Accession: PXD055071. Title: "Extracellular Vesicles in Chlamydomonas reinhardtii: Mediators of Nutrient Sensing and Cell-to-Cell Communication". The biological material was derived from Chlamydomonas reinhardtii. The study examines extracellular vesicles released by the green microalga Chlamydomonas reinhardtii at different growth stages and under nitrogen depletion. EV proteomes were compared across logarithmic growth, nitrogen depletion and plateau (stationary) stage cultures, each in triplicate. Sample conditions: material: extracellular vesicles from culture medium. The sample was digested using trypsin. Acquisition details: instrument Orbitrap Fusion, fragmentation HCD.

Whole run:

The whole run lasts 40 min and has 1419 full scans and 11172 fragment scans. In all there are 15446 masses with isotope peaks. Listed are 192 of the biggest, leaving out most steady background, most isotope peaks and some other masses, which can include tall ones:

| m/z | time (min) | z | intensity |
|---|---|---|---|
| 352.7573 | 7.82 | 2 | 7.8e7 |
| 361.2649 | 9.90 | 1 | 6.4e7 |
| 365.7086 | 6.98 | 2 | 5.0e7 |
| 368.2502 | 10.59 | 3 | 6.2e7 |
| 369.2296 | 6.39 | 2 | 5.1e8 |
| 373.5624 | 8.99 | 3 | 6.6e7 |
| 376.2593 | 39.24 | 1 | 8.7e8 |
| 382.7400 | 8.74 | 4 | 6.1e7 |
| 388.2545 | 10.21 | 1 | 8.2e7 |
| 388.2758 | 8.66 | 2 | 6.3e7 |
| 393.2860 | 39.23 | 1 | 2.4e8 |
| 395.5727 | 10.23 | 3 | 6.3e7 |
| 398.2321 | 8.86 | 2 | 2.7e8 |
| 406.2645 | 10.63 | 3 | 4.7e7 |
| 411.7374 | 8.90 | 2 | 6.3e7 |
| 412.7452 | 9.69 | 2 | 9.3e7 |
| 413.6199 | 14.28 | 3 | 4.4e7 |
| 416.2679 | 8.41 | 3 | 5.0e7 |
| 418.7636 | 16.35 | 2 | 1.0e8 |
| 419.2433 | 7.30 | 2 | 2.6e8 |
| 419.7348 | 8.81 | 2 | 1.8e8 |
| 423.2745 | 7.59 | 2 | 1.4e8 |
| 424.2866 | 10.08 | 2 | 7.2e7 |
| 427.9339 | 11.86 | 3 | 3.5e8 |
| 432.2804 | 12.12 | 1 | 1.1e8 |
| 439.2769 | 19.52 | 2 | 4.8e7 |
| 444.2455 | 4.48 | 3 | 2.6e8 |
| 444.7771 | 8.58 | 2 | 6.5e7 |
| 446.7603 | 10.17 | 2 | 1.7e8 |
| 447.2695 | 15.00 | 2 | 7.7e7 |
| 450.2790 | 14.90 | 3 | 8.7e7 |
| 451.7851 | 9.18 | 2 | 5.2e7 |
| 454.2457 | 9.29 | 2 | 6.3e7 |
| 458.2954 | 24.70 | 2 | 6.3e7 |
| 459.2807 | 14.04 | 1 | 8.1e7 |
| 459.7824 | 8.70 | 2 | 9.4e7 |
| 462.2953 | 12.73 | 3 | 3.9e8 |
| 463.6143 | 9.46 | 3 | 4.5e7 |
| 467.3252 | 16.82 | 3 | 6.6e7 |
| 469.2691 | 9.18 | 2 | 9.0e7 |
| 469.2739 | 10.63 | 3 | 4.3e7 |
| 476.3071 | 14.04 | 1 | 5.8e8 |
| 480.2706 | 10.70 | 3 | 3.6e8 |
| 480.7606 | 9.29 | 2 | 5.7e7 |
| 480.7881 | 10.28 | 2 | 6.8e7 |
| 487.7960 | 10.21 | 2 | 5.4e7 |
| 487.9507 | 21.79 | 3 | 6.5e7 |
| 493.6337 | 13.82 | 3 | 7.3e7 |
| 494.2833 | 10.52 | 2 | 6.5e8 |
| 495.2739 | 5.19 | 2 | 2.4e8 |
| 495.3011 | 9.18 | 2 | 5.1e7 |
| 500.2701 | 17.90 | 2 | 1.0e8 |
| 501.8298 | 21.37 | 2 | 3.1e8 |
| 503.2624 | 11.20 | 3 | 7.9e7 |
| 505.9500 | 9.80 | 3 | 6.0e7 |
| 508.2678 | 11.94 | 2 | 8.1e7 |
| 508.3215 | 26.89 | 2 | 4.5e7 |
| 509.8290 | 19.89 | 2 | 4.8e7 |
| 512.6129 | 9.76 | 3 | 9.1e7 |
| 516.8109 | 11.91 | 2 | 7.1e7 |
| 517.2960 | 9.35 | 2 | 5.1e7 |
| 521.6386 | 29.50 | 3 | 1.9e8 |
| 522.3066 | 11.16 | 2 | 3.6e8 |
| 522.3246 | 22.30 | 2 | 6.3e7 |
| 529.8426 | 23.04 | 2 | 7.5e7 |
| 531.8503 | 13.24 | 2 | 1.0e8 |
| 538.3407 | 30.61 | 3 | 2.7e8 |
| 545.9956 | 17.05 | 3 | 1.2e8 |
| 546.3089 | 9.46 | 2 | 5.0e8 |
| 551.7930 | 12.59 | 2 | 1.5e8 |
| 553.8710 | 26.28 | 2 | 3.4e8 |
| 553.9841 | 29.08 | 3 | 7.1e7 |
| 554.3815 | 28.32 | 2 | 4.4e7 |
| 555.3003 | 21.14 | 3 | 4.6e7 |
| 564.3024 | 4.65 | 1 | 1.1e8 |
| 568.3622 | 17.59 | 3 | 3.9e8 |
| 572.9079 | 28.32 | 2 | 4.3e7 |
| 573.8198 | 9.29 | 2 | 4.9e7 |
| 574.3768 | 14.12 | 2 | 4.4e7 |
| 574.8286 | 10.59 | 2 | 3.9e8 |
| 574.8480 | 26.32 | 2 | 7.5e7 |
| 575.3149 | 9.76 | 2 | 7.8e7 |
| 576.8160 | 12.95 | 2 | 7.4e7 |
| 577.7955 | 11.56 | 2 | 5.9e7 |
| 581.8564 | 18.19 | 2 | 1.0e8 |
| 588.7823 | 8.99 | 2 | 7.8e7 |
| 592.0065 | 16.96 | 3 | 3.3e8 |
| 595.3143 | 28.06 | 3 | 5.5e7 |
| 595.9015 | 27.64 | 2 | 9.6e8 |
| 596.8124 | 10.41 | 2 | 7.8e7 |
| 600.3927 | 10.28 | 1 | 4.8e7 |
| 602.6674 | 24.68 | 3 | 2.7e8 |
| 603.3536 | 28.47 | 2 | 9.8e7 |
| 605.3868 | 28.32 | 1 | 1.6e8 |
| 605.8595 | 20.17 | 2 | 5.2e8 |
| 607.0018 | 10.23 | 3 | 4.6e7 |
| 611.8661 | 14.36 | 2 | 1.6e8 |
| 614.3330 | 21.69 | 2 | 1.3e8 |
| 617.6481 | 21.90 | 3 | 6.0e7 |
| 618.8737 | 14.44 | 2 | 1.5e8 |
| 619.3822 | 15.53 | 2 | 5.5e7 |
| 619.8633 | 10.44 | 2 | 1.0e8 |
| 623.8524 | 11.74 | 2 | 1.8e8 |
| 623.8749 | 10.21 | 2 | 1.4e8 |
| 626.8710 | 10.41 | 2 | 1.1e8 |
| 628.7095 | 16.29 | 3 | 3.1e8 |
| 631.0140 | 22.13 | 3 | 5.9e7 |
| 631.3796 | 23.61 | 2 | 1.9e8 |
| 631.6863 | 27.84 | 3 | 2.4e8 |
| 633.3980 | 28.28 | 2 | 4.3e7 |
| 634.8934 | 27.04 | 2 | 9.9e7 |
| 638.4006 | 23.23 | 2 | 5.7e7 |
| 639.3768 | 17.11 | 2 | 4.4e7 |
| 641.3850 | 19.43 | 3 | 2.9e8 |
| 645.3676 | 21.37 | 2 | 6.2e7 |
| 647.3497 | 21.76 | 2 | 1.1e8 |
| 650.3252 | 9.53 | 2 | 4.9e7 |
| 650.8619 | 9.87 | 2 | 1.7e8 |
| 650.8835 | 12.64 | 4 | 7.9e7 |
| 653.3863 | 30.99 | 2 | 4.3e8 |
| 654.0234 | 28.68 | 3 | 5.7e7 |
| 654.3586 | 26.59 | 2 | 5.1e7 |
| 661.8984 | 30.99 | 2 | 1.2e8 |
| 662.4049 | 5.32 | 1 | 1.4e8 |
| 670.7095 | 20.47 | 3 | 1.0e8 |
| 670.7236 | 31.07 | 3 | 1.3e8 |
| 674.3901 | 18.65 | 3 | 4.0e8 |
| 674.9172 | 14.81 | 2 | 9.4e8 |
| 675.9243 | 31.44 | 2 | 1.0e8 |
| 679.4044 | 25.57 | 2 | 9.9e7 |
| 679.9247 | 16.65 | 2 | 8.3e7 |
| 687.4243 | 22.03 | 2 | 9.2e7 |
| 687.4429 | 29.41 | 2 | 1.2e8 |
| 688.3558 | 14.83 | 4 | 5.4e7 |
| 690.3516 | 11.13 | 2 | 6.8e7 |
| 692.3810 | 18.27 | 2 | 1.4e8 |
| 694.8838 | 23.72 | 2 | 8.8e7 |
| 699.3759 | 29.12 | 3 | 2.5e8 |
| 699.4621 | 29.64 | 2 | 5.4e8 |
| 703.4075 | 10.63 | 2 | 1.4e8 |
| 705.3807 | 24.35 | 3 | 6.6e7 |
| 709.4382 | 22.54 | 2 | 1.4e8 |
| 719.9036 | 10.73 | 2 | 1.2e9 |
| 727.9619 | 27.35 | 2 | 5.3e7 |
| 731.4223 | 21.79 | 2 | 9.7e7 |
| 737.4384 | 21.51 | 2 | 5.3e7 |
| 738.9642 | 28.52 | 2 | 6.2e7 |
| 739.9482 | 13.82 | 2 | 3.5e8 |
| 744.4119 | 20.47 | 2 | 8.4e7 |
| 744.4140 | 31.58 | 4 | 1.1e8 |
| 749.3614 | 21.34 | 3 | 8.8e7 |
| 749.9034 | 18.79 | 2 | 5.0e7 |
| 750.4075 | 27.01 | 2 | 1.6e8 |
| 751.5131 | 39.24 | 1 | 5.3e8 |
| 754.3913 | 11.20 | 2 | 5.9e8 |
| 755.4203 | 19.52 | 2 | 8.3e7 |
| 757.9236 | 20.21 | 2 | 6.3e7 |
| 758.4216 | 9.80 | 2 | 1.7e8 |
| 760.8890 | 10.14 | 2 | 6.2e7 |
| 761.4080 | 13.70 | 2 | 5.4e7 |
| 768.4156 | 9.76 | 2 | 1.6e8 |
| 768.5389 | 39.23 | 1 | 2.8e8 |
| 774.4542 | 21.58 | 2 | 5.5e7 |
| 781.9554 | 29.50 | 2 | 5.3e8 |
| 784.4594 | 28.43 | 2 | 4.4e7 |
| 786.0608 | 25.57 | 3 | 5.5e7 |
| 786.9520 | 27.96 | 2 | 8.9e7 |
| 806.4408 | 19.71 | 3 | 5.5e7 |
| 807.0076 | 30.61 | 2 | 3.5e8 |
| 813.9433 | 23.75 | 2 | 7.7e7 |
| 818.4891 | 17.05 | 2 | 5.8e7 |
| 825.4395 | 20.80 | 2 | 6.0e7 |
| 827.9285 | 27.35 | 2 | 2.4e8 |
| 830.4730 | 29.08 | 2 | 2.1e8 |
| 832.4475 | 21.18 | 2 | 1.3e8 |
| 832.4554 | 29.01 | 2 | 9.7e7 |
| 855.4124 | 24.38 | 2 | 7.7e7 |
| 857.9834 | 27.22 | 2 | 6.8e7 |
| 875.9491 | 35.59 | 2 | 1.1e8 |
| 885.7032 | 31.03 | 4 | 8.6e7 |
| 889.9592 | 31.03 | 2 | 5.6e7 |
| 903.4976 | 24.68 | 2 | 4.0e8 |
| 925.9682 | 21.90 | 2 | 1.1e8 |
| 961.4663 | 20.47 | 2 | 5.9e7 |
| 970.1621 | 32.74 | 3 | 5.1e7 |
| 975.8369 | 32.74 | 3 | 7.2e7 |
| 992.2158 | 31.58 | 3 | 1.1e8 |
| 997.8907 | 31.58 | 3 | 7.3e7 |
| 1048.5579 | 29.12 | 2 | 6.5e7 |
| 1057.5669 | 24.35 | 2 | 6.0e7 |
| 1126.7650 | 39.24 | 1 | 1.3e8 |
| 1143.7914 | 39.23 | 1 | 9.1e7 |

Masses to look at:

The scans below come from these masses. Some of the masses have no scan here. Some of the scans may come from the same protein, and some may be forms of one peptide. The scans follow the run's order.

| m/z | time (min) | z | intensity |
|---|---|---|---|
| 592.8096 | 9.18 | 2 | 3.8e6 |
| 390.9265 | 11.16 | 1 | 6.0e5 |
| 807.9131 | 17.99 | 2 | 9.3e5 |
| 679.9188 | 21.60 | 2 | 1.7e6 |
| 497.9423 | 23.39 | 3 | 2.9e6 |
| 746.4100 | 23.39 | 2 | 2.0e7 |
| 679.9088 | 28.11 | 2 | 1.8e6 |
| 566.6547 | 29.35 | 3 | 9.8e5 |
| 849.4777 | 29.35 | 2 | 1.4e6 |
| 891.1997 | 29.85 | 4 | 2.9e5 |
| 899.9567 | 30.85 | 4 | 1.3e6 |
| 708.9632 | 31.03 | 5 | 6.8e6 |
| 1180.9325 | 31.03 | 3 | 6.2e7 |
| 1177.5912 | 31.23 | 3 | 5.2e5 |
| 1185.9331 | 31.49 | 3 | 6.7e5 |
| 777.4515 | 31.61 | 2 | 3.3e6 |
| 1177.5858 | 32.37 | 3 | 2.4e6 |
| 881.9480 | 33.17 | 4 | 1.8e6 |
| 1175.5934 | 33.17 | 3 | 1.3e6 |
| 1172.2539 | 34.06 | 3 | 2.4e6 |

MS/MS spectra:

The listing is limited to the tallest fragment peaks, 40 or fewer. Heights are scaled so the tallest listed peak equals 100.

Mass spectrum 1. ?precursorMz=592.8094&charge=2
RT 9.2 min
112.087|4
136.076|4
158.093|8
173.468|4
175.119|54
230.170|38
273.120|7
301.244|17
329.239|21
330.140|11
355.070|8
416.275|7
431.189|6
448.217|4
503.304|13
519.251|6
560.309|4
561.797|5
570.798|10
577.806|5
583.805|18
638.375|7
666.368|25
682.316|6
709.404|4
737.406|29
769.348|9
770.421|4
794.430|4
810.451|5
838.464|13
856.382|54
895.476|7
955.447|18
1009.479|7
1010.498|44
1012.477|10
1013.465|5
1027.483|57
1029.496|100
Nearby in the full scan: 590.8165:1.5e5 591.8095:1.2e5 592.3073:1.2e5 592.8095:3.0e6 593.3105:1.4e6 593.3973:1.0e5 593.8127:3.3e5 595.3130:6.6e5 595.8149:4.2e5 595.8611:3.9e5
Suggested sequence: [TMT6plex]-VSSYATGDR, confident, 99%
Assignments:
856.38 → y8
175.12 → y1
1010.50 → b8
230.17 → intact tag
737.41 → b5
666.37 → b4
329.24 → b1
583.81 → precursor-H2O^2
301.24 → a1
503.30 → b3
838.46 → b6
330.14 → y3-NH3
769.35 → y7
158.09 → y1-NH3
416.28 → b2
895.48 → b7
273.12 → y2-NH3
638.38 → a4
431.19 → y4-NH3
682.32 → y6
519.25 → y5
112.09 → imm(R-NH3)
136.08 → imm(Y)
448.22 → y4

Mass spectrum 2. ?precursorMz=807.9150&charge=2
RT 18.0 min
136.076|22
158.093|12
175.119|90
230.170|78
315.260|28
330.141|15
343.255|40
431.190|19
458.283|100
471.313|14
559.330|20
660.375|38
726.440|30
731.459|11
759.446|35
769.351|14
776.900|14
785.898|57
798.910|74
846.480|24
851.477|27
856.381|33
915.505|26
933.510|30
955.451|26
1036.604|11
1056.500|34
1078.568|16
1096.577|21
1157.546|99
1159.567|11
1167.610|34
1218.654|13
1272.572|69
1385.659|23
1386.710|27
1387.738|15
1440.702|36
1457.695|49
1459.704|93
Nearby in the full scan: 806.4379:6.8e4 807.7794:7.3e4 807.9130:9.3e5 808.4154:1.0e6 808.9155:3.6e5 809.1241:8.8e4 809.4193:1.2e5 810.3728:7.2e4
Compared with scan 1, the neutral mass is about 430.21 Da heavier. Recurring here: scan 1's y1, y7 and y8. Shifted by that mass: scan 1's b1 to 759.45 (b5 here), b2 to 846.48 (b6 here), b3 to 933.51 (b7 here), b4 to 1096.58 (b8 here), b5 to 1167.61 (b9 here).
Suggested sequence: [TMT6plex]-LDTTVSSYATGDR, confident, 99%
Assignments:
458.28 → b2
1157.55 → y11
175.12 → y1
230.17 → intact tag
798.91 → precursor-H2O^2
1272.57 → y12
343.26 → b1
660.38 → b4
1440.70 → b12
759.45 → b5
1167.61 → b9
1056.50 → y10
856.38 → y8
933.51 → b7
315.26 → a1
915.51 → b7-H2O
955.45 → y9
846.48 → b6
136.08 → imm(Y)
1096.58 → b8
559.33 → b3
431.19 → y4-NH3
1078.57 → b8-H2O
330.14 → y3-NH3
769.35 → y7
158.09 → y1-NH3

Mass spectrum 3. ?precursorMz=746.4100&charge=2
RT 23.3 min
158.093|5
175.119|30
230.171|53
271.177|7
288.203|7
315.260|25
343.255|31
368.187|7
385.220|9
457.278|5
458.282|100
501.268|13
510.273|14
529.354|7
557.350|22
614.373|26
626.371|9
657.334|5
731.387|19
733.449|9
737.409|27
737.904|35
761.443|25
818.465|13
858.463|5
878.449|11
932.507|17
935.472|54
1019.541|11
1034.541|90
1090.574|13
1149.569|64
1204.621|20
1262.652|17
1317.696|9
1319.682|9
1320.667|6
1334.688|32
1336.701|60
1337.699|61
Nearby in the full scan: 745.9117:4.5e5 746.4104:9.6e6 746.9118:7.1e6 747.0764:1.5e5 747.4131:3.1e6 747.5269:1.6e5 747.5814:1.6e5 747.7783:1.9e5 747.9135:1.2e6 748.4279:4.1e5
Suggested sequence: [TMT6plex]-IDVGFGNSANLR, confident, 99%
Assignments:
458.28 → b2
1034.54 → y10
1149.57 → y11
935.47 → y9
230.17 → intact tag
737.90 → precursor-NH3^2
343.26 → b1
175.12 → y1
737.41 → precursor-H2O^2
614.37 → b4
761.44 → b5
315.26 → a1
557.35 → b3
1204.62 → b10
731.39 → y7
932.51 → b7
1090.57 → b9
818.47 → b6
1019.54 → b8
878.45 → y8
385.22 → y3-NH3
733.45 → a5
1317.70 → b11
271.18 → y2-NH3
288.20 → y2
529.35 → a3
158.09 → y1-NH3
657.33 → y6-NH3

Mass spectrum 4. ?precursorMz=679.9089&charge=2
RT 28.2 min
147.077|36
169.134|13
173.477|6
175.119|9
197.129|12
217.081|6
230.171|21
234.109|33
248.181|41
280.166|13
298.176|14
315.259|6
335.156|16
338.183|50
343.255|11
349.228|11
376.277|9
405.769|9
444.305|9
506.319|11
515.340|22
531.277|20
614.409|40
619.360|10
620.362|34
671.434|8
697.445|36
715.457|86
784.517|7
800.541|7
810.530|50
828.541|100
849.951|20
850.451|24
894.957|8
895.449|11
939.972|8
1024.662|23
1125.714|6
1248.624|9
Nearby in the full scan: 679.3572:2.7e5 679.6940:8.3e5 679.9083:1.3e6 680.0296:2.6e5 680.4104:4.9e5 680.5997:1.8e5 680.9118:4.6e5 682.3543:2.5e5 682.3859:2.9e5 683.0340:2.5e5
Suggested sequence: [TMT6plex]-TIAVTLPVTSQ, confident, 98%
Assignments:
828.54 → b6
715.46 → b5
810.53 → b6-H2O
614.41 → b4
697.45 → b5-H2O
147.08 → y1
234.11 → y2
1024.66 → b8
515.34 → b3
230.17 → intact tag
531.28 → y5
335.16 → y3
298.18 → int PVT
280.17 → int PVT-H2O
169.13 → int PV-CO
197.13 → int PV
444.31 → b2
800.54 → a6
217.08 → y2-NH3
1125.71 → b9

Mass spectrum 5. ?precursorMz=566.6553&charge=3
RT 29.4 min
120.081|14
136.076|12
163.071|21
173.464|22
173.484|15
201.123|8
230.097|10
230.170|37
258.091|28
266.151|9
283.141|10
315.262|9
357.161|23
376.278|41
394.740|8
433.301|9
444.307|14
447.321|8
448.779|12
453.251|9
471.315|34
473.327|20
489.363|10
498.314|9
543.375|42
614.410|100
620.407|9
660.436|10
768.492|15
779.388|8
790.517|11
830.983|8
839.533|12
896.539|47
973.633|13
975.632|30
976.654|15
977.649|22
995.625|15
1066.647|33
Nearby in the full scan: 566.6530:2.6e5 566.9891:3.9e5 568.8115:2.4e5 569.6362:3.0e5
Suggested sequence: [TMT6plex]-TLVAPGAGVAPC[Carbamidomethyl]VLSG, confident, 99%
Assignments:
614.41 → b4
896.54 → b8
543.38 → b3
230.17 → intact tag
1066.65 → b10
357.16 → int PC[Carbamidomethyl]V
163.07 → y2
768.49 → b6
995.63 → b9
444.31 → b2
839.53 → b7
283.14 → int PGAG
453.25 → int PGAGVA

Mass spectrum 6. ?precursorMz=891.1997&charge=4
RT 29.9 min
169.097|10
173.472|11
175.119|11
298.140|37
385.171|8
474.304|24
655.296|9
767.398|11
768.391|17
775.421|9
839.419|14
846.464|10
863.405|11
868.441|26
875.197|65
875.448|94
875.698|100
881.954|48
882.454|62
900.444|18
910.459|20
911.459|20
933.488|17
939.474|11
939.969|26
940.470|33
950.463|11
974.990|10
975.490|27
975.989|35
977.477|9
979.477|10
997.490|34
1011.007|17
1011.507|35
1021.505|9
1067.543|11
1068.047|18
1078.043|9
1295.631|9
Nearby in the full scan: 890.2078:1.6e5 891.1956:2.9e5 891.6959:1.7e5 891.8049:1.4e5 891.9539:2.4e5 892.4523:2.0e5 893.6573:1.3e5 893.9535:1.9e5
Suggested sequence: [TMT6plex]-M[Oxidation]YDLAASPAEILAADGATPTK[TMT6plex]DNC[Carbamidomethyl]DSVIR, carrying a sodium ion in place of a proton (+21.982 Da) at an undetermined site, tentative, 40%
Assignments:
875.70 → precursor-CH4SO^4 iso2
875.45 → precursor-CH4SO^4 iso1
875.20 → precursor-CH4SO^4
882.45 → y14^2 iso1
881.95 → y14^2
298.14 → int PAE
997.49 → b7
474.30 → y4
911.46 → b6 iso1
910.46 → b6
933.49 → b7-CH4SO
768.39 → b4
839.42 → b5
767.40 → y11^2
175.12 → y1
950.46 → y15^2
863.41 → y7
979.48 → b7-H2O
977.48 → y16-NH3^2
1078.04 → y18^2
1021.51 → y17^2
655.30 → b3
775.42 → b5-CH4SO
385.17 → int SPAE

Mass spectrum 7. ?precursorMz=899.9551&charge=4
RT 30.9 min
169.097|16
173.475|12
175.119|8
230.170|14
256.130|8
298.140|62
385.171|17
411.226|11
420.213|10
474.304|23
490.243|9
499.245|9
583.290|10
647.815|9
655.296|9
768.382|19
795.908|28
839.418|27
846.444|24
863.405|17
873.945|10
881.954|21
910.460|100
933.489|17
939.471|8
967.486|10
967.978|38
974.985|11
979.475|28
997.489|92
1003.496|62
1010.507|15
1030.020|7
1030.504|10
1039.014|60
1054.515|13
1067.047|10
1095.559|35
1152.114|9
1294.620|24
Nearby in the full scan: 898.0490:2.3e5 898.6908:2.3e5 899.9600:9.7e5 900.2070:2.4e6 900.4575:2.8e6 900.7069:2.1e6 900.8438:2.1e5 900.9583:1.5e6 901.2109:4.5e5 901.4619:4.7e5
Suggested sequence: [TMT6plex]-M[Oxidation]YDLAASPAEILAADGATPTK[TMT6plex]D[Carbamidomethyl]NC[Carbamidomethyl]DSVIR, leaning, 65%
Assignments:
910.46 → b6
997.49 → b7
298.14 → int PAE
1003.50 → y16^2
1039.01 → y17^2
967.98 → y15^2
1095.56 → y18^2
795.91 → y11^2
979.48 → b7-H2O
839.42 → b5
1294.62 → b10
474.30 → y4
881.95 → y13^2
768.38 → b4
863.41 → y7
933.49 → b7-CH4SO
385.17 → int SPAE
169.10 → int PA
230.17 → intact tag
411.23 → int PAEI
1030.50 → y17-NH3^2
655.30 → b3
175.12 → y1
256.13 → int ASP

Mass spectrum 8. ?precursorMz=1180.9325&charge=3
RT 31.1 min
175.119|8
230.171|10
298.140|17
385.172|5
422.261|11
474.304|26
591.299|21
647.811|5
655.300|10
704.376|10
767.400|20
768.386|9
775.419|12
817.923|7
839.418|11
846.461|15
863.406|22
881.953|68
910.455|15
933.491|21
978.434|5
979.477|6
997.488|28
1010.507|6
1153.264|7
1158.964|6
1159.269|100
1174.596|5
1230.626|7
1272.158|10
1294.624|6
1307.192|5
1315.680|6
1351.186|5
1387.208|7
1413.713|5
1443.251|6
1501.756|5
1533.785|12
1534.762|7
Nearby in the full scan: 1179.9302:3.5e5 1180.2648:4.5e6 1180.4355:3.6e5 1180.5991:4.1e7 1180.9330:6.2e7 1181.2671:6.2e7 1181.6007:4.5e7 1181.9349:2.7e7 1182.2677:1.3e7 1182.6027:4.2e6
Suggested sequence: [TMT6plex]-M[Oxidation]YDLAASPAEILAADGATPTK[TMT6plex]DNC[Carbamidomethyl]DSVIR at M+1, confident, 99%
Assignments:
1159.27 → precursor-CH4SO^3
881.95 → y14^2
997.49 → b7
474.30 → y4
863.41 → y7
591.30 → b3-CH4SO
933.49 → b7-CH4SO
767.40 → y11^2
298.14 → int PAE
910.46 → b6
846.46 → b6-CH4SO
1533.79 → y11
775.42 → b5-CH4SO
839.42 → b5
230.17 → intact tag
1272.16 → y22^2
655.30 → b3
768.39 → b4
175.12 → y1
817.92 → y12^2
1387.21 → b23-H2O^2
1230.63 → b10-CH4SO
1294.62 → b10
1010.51 → y17^2
979.48 → b7-H2O
1443.25 → y26^2
1315.68 → y23^2
385.17 → int SPAE
1174.60 → precursor-H2O^3
1351.19 → y24^2
978.43 → y8

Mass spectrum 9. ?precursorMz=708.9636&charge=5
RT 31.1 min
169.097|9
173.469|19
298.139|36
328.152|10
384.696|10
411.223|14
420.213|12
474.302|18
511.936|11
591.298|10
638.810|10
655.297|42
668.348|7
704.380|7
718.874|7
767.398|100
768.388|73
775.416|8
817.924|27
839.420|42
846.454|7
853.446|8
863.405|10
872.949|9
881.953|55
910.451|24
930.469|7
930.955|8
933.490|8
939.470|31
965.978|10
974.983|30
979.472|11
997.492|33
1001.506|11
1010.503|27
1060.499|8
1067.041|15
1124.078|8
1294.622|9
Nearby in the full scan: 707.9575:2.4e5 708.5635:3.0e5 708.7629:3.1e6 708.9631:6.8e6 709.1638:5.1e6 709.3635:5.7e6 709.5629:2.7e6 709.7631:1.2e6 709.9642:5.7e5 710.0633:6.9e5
Suggested sequence: [TMT6plex]-M[Oxidation]YDLAASPAEILAADGATPTK[TMT6plex]DNC[Carbamidomethyl]DSVIR at M+1, confident, 99%
Assignments:
767.40 → y11^2
768.39 → b4
881.95 → y14^2
839.42 → b5
655.30 → b3
298.14 → int PAE
997.49 → b7
939.47 → y15^2
974.98 → y16^2
817.92 → y12^2
1010.50 → y17^2
910.45 → b6
474.30 → y4
1067.04 → y18^2
411.22 → int PAEI
511.94 → y11^3
1001.51 → y17-H2O^2
979.47 → b7-H2O
863.41 → y7
591.30 → b3-CH4SO
965.98 → y16-H2O^2
169.10 → int PA
872.95 → y14-H2O^2
1294.62 → b10
853.45 → y13^2
775.42 → b5-CH4SO
933.49 → b7-CH4SO
930.96 → y15-NH3^2
930.47 → y15-H2O^2
668.35 → y9^2
718.87 → y10^2
704.38 → b4-CH4SO
846.45 → b6-CH4SO

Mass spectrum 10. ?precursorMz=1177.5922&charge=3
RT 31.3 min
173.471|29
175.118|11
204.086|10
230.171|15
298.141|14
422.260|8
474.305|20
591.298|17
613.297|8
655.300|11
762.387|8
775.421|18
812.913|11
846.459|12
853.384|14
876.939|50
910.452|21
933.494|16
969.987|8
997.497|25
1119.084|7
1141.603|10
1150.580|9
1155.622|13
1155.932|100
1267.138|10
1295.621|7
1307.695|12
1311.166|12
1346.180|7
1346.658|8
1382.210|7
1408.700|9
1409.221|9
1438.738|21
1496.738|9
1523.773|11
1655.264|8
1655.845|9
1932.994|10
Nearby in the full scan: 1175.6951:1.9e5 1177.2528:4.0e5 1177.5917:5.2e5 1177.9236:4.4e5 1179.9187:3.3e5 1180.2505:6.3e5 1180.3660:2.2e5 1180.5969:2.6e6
Suggested sequence: [TMT6plex]-M[Oxidation]YDLAASPAEILAADGATPTK[TMT6plex]DNC[Trioxidation]DSVIR, doubtful, 30%
Assignments:
997.50 → b7
910.45 → b6
1438.74 → y26^2
474.31 → y4
775.42 → b5-CH4SO
591.30 → b3-CH4SO
933.49 → b7-CH4SO
230.17 → intact tag
298.14 → int PAE
1311.17 → y23^2
846.46 → b6-CH4SO
175.12 → y1
655.30 → b3
1346.66 → y24^2
1382.21 → y25^2
1119.08 → y19^2

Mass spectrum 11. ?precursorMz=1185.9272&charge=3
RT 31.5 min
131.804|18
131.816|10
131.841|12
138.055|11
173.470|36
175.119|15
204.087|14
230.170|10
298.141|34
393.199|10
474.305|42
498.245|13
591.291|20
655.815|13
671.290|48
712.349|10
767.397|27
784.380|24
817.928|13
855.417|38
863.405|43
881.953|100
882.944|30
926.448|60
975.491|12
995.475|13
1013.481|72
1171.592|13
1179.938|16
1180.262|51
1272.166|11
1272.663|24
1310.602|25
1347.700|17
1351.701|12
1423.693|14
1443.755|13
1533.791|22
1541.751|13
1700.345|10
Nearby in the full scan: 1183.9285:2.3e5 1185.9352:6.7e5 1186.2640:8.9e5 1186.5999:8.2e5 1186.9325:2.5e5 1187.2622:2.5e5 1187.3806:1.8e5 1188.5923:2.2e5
Suggested sequence: [TMT6plex]-M[Dioxidation]YDLAASPAEILAADGATPTK[TMT6plex]DNC[Carbamidomethyl]DSVIR, fairly confident, 90%
Assignments:
881.95 → y14^2
1013.48 → b7
926.45 → b6
1180.26 → precursor-NH3^3
671.29 → b3
863.41 → y7
474.31 → y4
855.42 → b5
298.14 → int PAE
767.40 → y11^2
1310.60 → b10
784.38 → b4
1272.66 → y22^2 iso1
1533.79 → y11
1179.94 → precursor-H2O^3
175.12 → y1
1423.69 → b11
817.93 → y12^2
1541.75 → b25^2
995.48 → b7-H2O
1272.17 → y22^2
230.17 → intact tag
393.20 → b1

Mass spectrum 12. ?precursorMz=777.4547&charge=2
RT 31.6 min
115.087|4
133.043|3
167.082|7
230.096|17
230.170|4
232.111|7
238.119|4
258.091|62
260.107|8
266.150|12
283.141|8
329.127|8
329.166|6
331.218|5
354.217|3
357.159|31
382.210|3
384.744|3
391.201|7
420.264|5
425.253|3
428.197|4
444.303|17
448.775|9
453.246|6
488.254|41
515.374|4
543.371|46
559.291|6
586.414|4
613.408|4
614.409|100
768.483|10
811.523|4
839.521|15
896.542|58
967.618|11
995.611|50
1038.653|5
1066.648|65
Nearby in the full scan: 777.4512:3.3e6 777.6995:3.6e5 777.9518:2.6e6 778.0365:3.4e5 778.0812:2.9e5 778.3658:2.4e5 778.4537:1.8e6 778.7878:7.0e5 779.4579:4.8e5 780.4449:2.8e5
Relative to scan 5, this peptide measures about 144.05 Da lighter. Shared peaks include scan 5's b2, b3, b4, b6, b7, b8, b9 and b10.
Suggested sequence: [TMT6plex]-TLVAPGAGVAPC[Carbamidomethyl]VL, confident, 99%
Assignments:
614.41 → b4
1066.65 → b10
258.09 → int PC[Carbamidomethyl]
896.54 → b8
995.61 → b9
543.37 → b3
488.25 → y4
357.16 → int PC[Carbamidomethyl]V
444.30 → b2
230.10 → int PC[Carbamidomethyl]-CO
839.52 → b7
967.62 → a9
768.48 → b6
260.11 → int C[Carbamidomethyl]V
329.13 → int APC[Carbamidomethyl]
283.14 → int PGAG
232.11 → int C[Carbamidomethyl]V-CO
391.20 → y3
453.25 → int PGAGVA
559.29 → y5
331.22 → b1
1038.65 → a10
428.20 → int VAPC[Carbamidomethyl]
515.37 → a3
811.52 → a7
586.41 → a4
230.17 → intact tag
133.04 → imm(C(cam))
382.21 → int PGAGV

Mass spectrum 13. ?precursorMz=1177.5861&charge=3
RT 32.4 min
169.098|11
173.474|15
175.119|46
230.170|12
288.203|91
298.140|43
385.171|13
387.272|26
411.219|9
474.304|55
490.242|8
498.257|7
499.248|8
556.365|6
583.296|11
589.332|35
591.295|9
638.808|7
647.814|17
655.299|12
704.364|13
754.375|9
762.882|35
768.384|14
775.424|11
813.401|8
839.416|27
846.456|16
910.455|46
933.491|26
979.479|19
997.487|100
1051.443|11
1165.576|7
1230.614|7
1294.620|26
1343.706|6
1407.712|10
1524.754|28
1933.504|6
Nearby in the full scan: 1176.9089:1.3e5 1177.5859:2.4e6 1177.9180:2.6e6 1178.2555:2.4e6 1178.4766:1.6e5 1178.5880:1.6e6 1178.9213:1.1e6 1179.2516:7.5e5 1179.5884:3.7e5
Suggested sequence: [TMT6plex]-M[Oxidation]YDLAASPAEILAADGATPTK[TMT6plex]DNC[Trioxidation]DSVIR, leaning, 80%
Assignments:
997.49 → b7
288.20 → y2
474.30 → y4
175.12 → y1
910.46 → b6
298.14 → int PAE
589.33 → y5
762.88 → y11^2
1524.75 → y11
839.42 → b5
1294.62 → b10
387.27 → y3
933.49 → b7-CH4SO
979.48 → b7-H2O
846.46 → b6-CH4SO
768.38 → b4
385.17 → int SPAE
230.17 → intact tag
655.30 → b3
775.42 → b5-CH4SO
169.10 → int PA
1407.71 → b11
591.30 → b3-CH4SO
813.40 → y12^2
1230.61 → b10-CH4SO
1165.58 → b9
1343.71 → b11-CH4SO
556.37 → int PTK[TMT6plex]

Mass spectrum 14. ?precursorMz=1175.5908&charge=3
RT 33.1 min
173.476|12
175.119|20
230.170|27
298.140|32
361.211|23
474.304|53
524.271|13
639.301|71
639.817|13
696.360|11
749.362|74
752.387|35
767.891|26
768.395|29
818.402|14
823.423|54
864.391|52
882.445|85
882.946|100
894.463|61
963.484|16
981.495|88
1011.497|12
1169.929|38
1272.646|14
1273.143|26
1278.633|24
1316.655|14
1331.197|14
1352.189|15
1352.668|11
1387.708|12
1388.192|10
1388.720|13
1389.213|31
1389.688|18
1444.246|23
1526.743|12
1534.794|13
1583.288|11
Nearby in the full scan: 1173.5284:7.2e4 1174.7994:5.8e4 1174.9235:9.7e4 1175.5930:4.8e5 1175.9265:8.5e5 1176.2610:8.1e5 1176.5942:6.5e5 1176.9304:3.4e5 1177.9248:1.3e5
Suggested sequence: [TMT6plex]-MYDLAASPAEILAADGATPTK[TMT6plex]DN[Deamidated]C[Carbamidomethyl]DSVIR, confident, 99%
Assignments:
882.95 → y14^2 iso1
981.50 → b7
882.45 → y14^2
749.36 → y6
639.30 → b3
894.46 → b6
823.42 → b5
474.30 → y4
864.39 → y7
1169.93 → precursor-NH3^3
752.39 → b4
298.14 → int PAE
1389.21 → b23^2 iso1
768.40 → y11^2 iso1
230.17 → intact tag
767.89 → y11^2
1273.14 → y22^2 iso1
1278.63 → b10
361.21 → b1
175.12 → y1
963.48 → b7-H2O
1272.65 → y22^2
1331.20 → b22^2
524.27 → b2
1388.72 → b23^2

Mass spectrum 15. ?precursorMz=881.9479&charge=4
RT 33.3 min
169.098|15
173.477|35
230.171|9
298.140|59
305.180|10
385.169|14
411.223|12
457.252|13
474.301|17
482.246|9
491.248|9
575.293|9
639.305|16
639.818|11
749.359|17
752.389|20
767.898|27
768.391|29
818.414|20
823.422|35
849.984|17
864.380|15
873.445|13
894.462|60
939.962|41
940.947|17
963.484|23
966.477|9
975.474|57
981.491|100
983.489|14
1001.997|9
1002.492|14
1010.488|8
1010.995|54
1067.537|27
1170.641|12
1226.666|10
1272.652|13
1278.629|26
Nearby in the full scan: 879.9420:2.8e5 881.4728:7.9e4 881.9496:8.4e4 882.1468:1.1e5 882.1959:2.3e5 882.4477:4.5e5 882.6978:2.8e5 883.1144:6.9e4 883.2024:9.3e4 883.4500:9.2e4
Same neutral mass as scan 14, at another charge and at about the same time. The peaks in common include that scan's b6, b7, b10, y4, y6, y7, y11^2 and y22^2.
Suggested sequence: [TMT6plex]-MYDLAASPAEILAADGATPTK[TMT6plex]DN[Deamidated]C[Carbamidomethyl]DSVIR, confident, 98%
Assignments:
981.49 → b7
894.46 → b6
298.14 → int PAE
975.47 → y16^2
1011.00 → y17^2
939.96 → y15^2
823.42 → b5
1067.54 → y18^2
767.90 → y11^2
1278.63 → b10
963.48 → b7-H2O
752.39 → b4
818.41 → y12^2
749.36 → y6
474.30 → y4
639.31 → b3
864.38 → y7
169.10 → int PA
1002.49 → y17-NH3^2
385.17 → int SPAE
1272.65 → y22^2
873.45 → y14-H2O^2
411.22 → int PAEI
966.48 → y16-H2O^2
1002.00 → y17-H2O^2
230.17 → intact tag

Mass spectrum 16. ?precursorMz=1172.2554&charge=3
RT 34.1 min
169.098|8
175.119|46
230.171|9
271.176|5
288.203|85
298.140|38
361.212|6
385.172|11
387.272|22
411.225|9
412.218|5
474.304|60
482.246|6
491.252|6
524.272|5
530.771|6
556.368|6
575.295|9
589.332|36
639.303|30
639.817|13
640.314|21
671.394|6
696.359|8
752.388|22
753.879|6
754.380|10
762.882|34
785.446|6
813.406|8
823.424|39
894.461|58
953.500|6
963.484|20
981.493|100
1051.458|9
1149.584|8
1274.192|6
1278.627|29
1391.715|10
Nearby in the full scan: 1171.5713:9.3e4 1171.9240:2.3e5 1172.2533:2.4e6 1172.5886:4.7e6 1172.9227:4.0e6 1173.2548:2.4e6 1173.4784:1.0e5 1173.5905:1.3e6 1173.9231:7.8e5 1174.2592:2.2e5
Relative to scan 14, this peptide measures about 10.01 Da lighter. Recurring here: that scan's b3, b4, b5, b6, b7, b10, y1 and y4. Moved by the same mass, divided by the ion's charge: scan 14's y11^2 to 762.88.
Suggested sequence: [TMT6plex]-MYDLAASPAEILAADGATPTK[TMT6plex]DNC[Trioxidation]DSVIR, leaning, 80%
Assignments:
981.49 → b7
288.20 → y2
474.30 → y4
894.46 → b6
175.12 → y1
823.42 → b5
298.14 → int PAE
589.33 → y5
762.88 → y11^2
639.30 → b3
1278.63 → b10
387.27 → y3
752.39 → b4
963.48 → b7-H2O
385.17 → int SPAE
1391.72 → b11
754.38 → y11-H2O^2 iso1
230.17 → intact tag
411.23 → int PAEI
169.10 → int PA
1149.58 → b9
813.41 → y12^2
753.88 → y11-H2O^2
671.39 → int PTK[TMT6plex]D
556.37 → int PTK[TMT6plex]
361.21 → b1
953.50 → a7
524.27 → b2
271.18 → y2-NH3

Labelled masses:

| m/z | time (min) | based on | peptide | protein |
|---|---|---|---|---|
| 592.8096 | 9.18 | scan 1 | [TMT6plex]-VSSYATGDR | Uncharacterized protein (A0A2K3DCH9) |
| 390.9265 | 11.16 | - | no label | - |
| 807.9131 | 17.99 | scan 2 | [TMT6plex]-LDTTVSSYATGDR | Uncharacterized protein (A0A2K3DCH9) |
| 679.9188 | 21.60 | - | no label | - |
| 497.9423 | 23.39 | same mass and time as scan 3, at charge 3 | [TMT6plex]-IDVGFGNSANLR | Uncharacterized protein (A0A2K3DCH9) |
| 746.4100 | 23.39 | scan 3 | [TMT6plex]-IDVGFGNSANLR | Uncharacterized protein (A0A2K3DCH9) |
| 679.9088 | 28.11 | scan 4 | [TMT6plex]-TIAVTLPVTSQ | Uncharacterized protein (A0A2K3DCH9) |
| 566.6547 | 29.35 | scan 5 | [TMT6plex]-TLVAPGAGVAPC[Carbamidomethyl]VLSG | Uncharacterized protein (A0A2K3DCH9) |
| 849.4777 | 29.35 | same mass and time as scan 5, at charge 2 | [TMT6plex]-TLVAPGAGVAPC[Carbamidomethyl]VLSG | Uncharacterized protein (A0A2K3DCH9) |
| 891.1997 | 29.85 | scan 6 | [TMT6plex]-M[Oxidation]YDLAASPAEILAADGATPTK[TMT6plex]DNC[Carbamidomethyl]DSVIR with a sodium ion in place of a proton (+21.982 Da); the site is not settled (only a guess) | Uncharacterized protein (A0A2K3DCH9), if the peptide is right |
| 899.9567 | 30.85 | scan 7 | [TMT6plex]-M[Oxidation]YDLAASPAEILAADGATPTK[TMT6plex]D[Carbamidomethyl]NC[Carbamidomethyl]DSVIR (uncertain) | Uncharacterized protein (A0A2K3DCH9), if the peptide is right |
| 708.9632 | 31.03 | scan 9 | [TMT6plex]-M[Oxidation]YDLAASPAEILAADGATPTK[TMT6plex]DNC[Carbamidomethyl]DSVIR at M+1 | Uncharacterized protein (A0A2K3DCH9) |
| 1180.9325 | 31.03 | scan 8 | [TMT6plex]-M[Oxidation]YDLAASPAEILAADGATPTK[TMT6plex]DNC[Carbamidomethyl]DSVIR at M+1 | Uncharacterized protein (A0A2K3DCH9) |
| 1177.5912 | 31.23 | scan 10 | [TMT6plex]-M[Oxidation]YDLAASPAEILAADGATPTK[TMT6plex]DNC[Trioxidation]DSVIR (only a guess) | Uncharacterized protein (A0A2K3DCH9), if the peptide is right |
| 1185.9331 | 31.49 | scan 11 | [TMT6plex]-M[Dioxidation]YDLAASPAEILAADGATPTK[TMT6plex]DNC[Carbamidomethyl]DSVIR | Uncharacterized protein (A0A2K3DCH9) |
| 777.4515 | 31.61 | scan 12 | [TMT6plex]-TLVAPGAGVAPC[Carbamidomethyl]VL | Uncharacterized protein (A0A2K3DCH9) |
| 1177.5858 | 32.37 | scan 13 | [TMT6plex]-M[Oxidation]YDLAASPAEILAADGATPTK[TMT6plex]DNC[Trioxidation]DSVIR (uncertain) | Uncharacterized protein (A0A2K3DCH9), if the peptide is right |
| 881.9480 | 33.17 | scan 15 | [TMT6plex]-MYDLAASPAEILAADGATPTK[TMT6plex]DN[Deamidated]C[Carbamidomethyl]DSVIR | Uncharacterized protein (A0A2K3DCH9) |
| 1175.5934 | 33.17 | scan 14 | [TMT6plex]-MYDLAASPAEILAADGATPTK[TMT6plex]DN[Deamidated]C[Carbamidomethyl]DSVIR | Uncharacterized protein (A0A2K3DCH9) |
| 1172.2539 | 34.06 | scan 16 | [TMT6plex]-MYDLAASPAEILAADGATPTK[TMT6plex]DNC[Trioxidation]DSVIR (uncertain) | Uncharacterized protein (A0A2K3DCH9), if the peptide is right |

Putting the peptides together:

- Scans 1, 2, 3, 4, 5, 8, 9, 11, 12, 14 and 15: 7 peptides of Uncharacterized protein (CHLRE_09g392867v5, A0A2K3DCH9). These scans cover residues 2742-2752, 2869-2897, 2908-2923 and 2932-2956 of its 4389 residues. Scans 6, 7, 10, 13 and 16 may belong here too.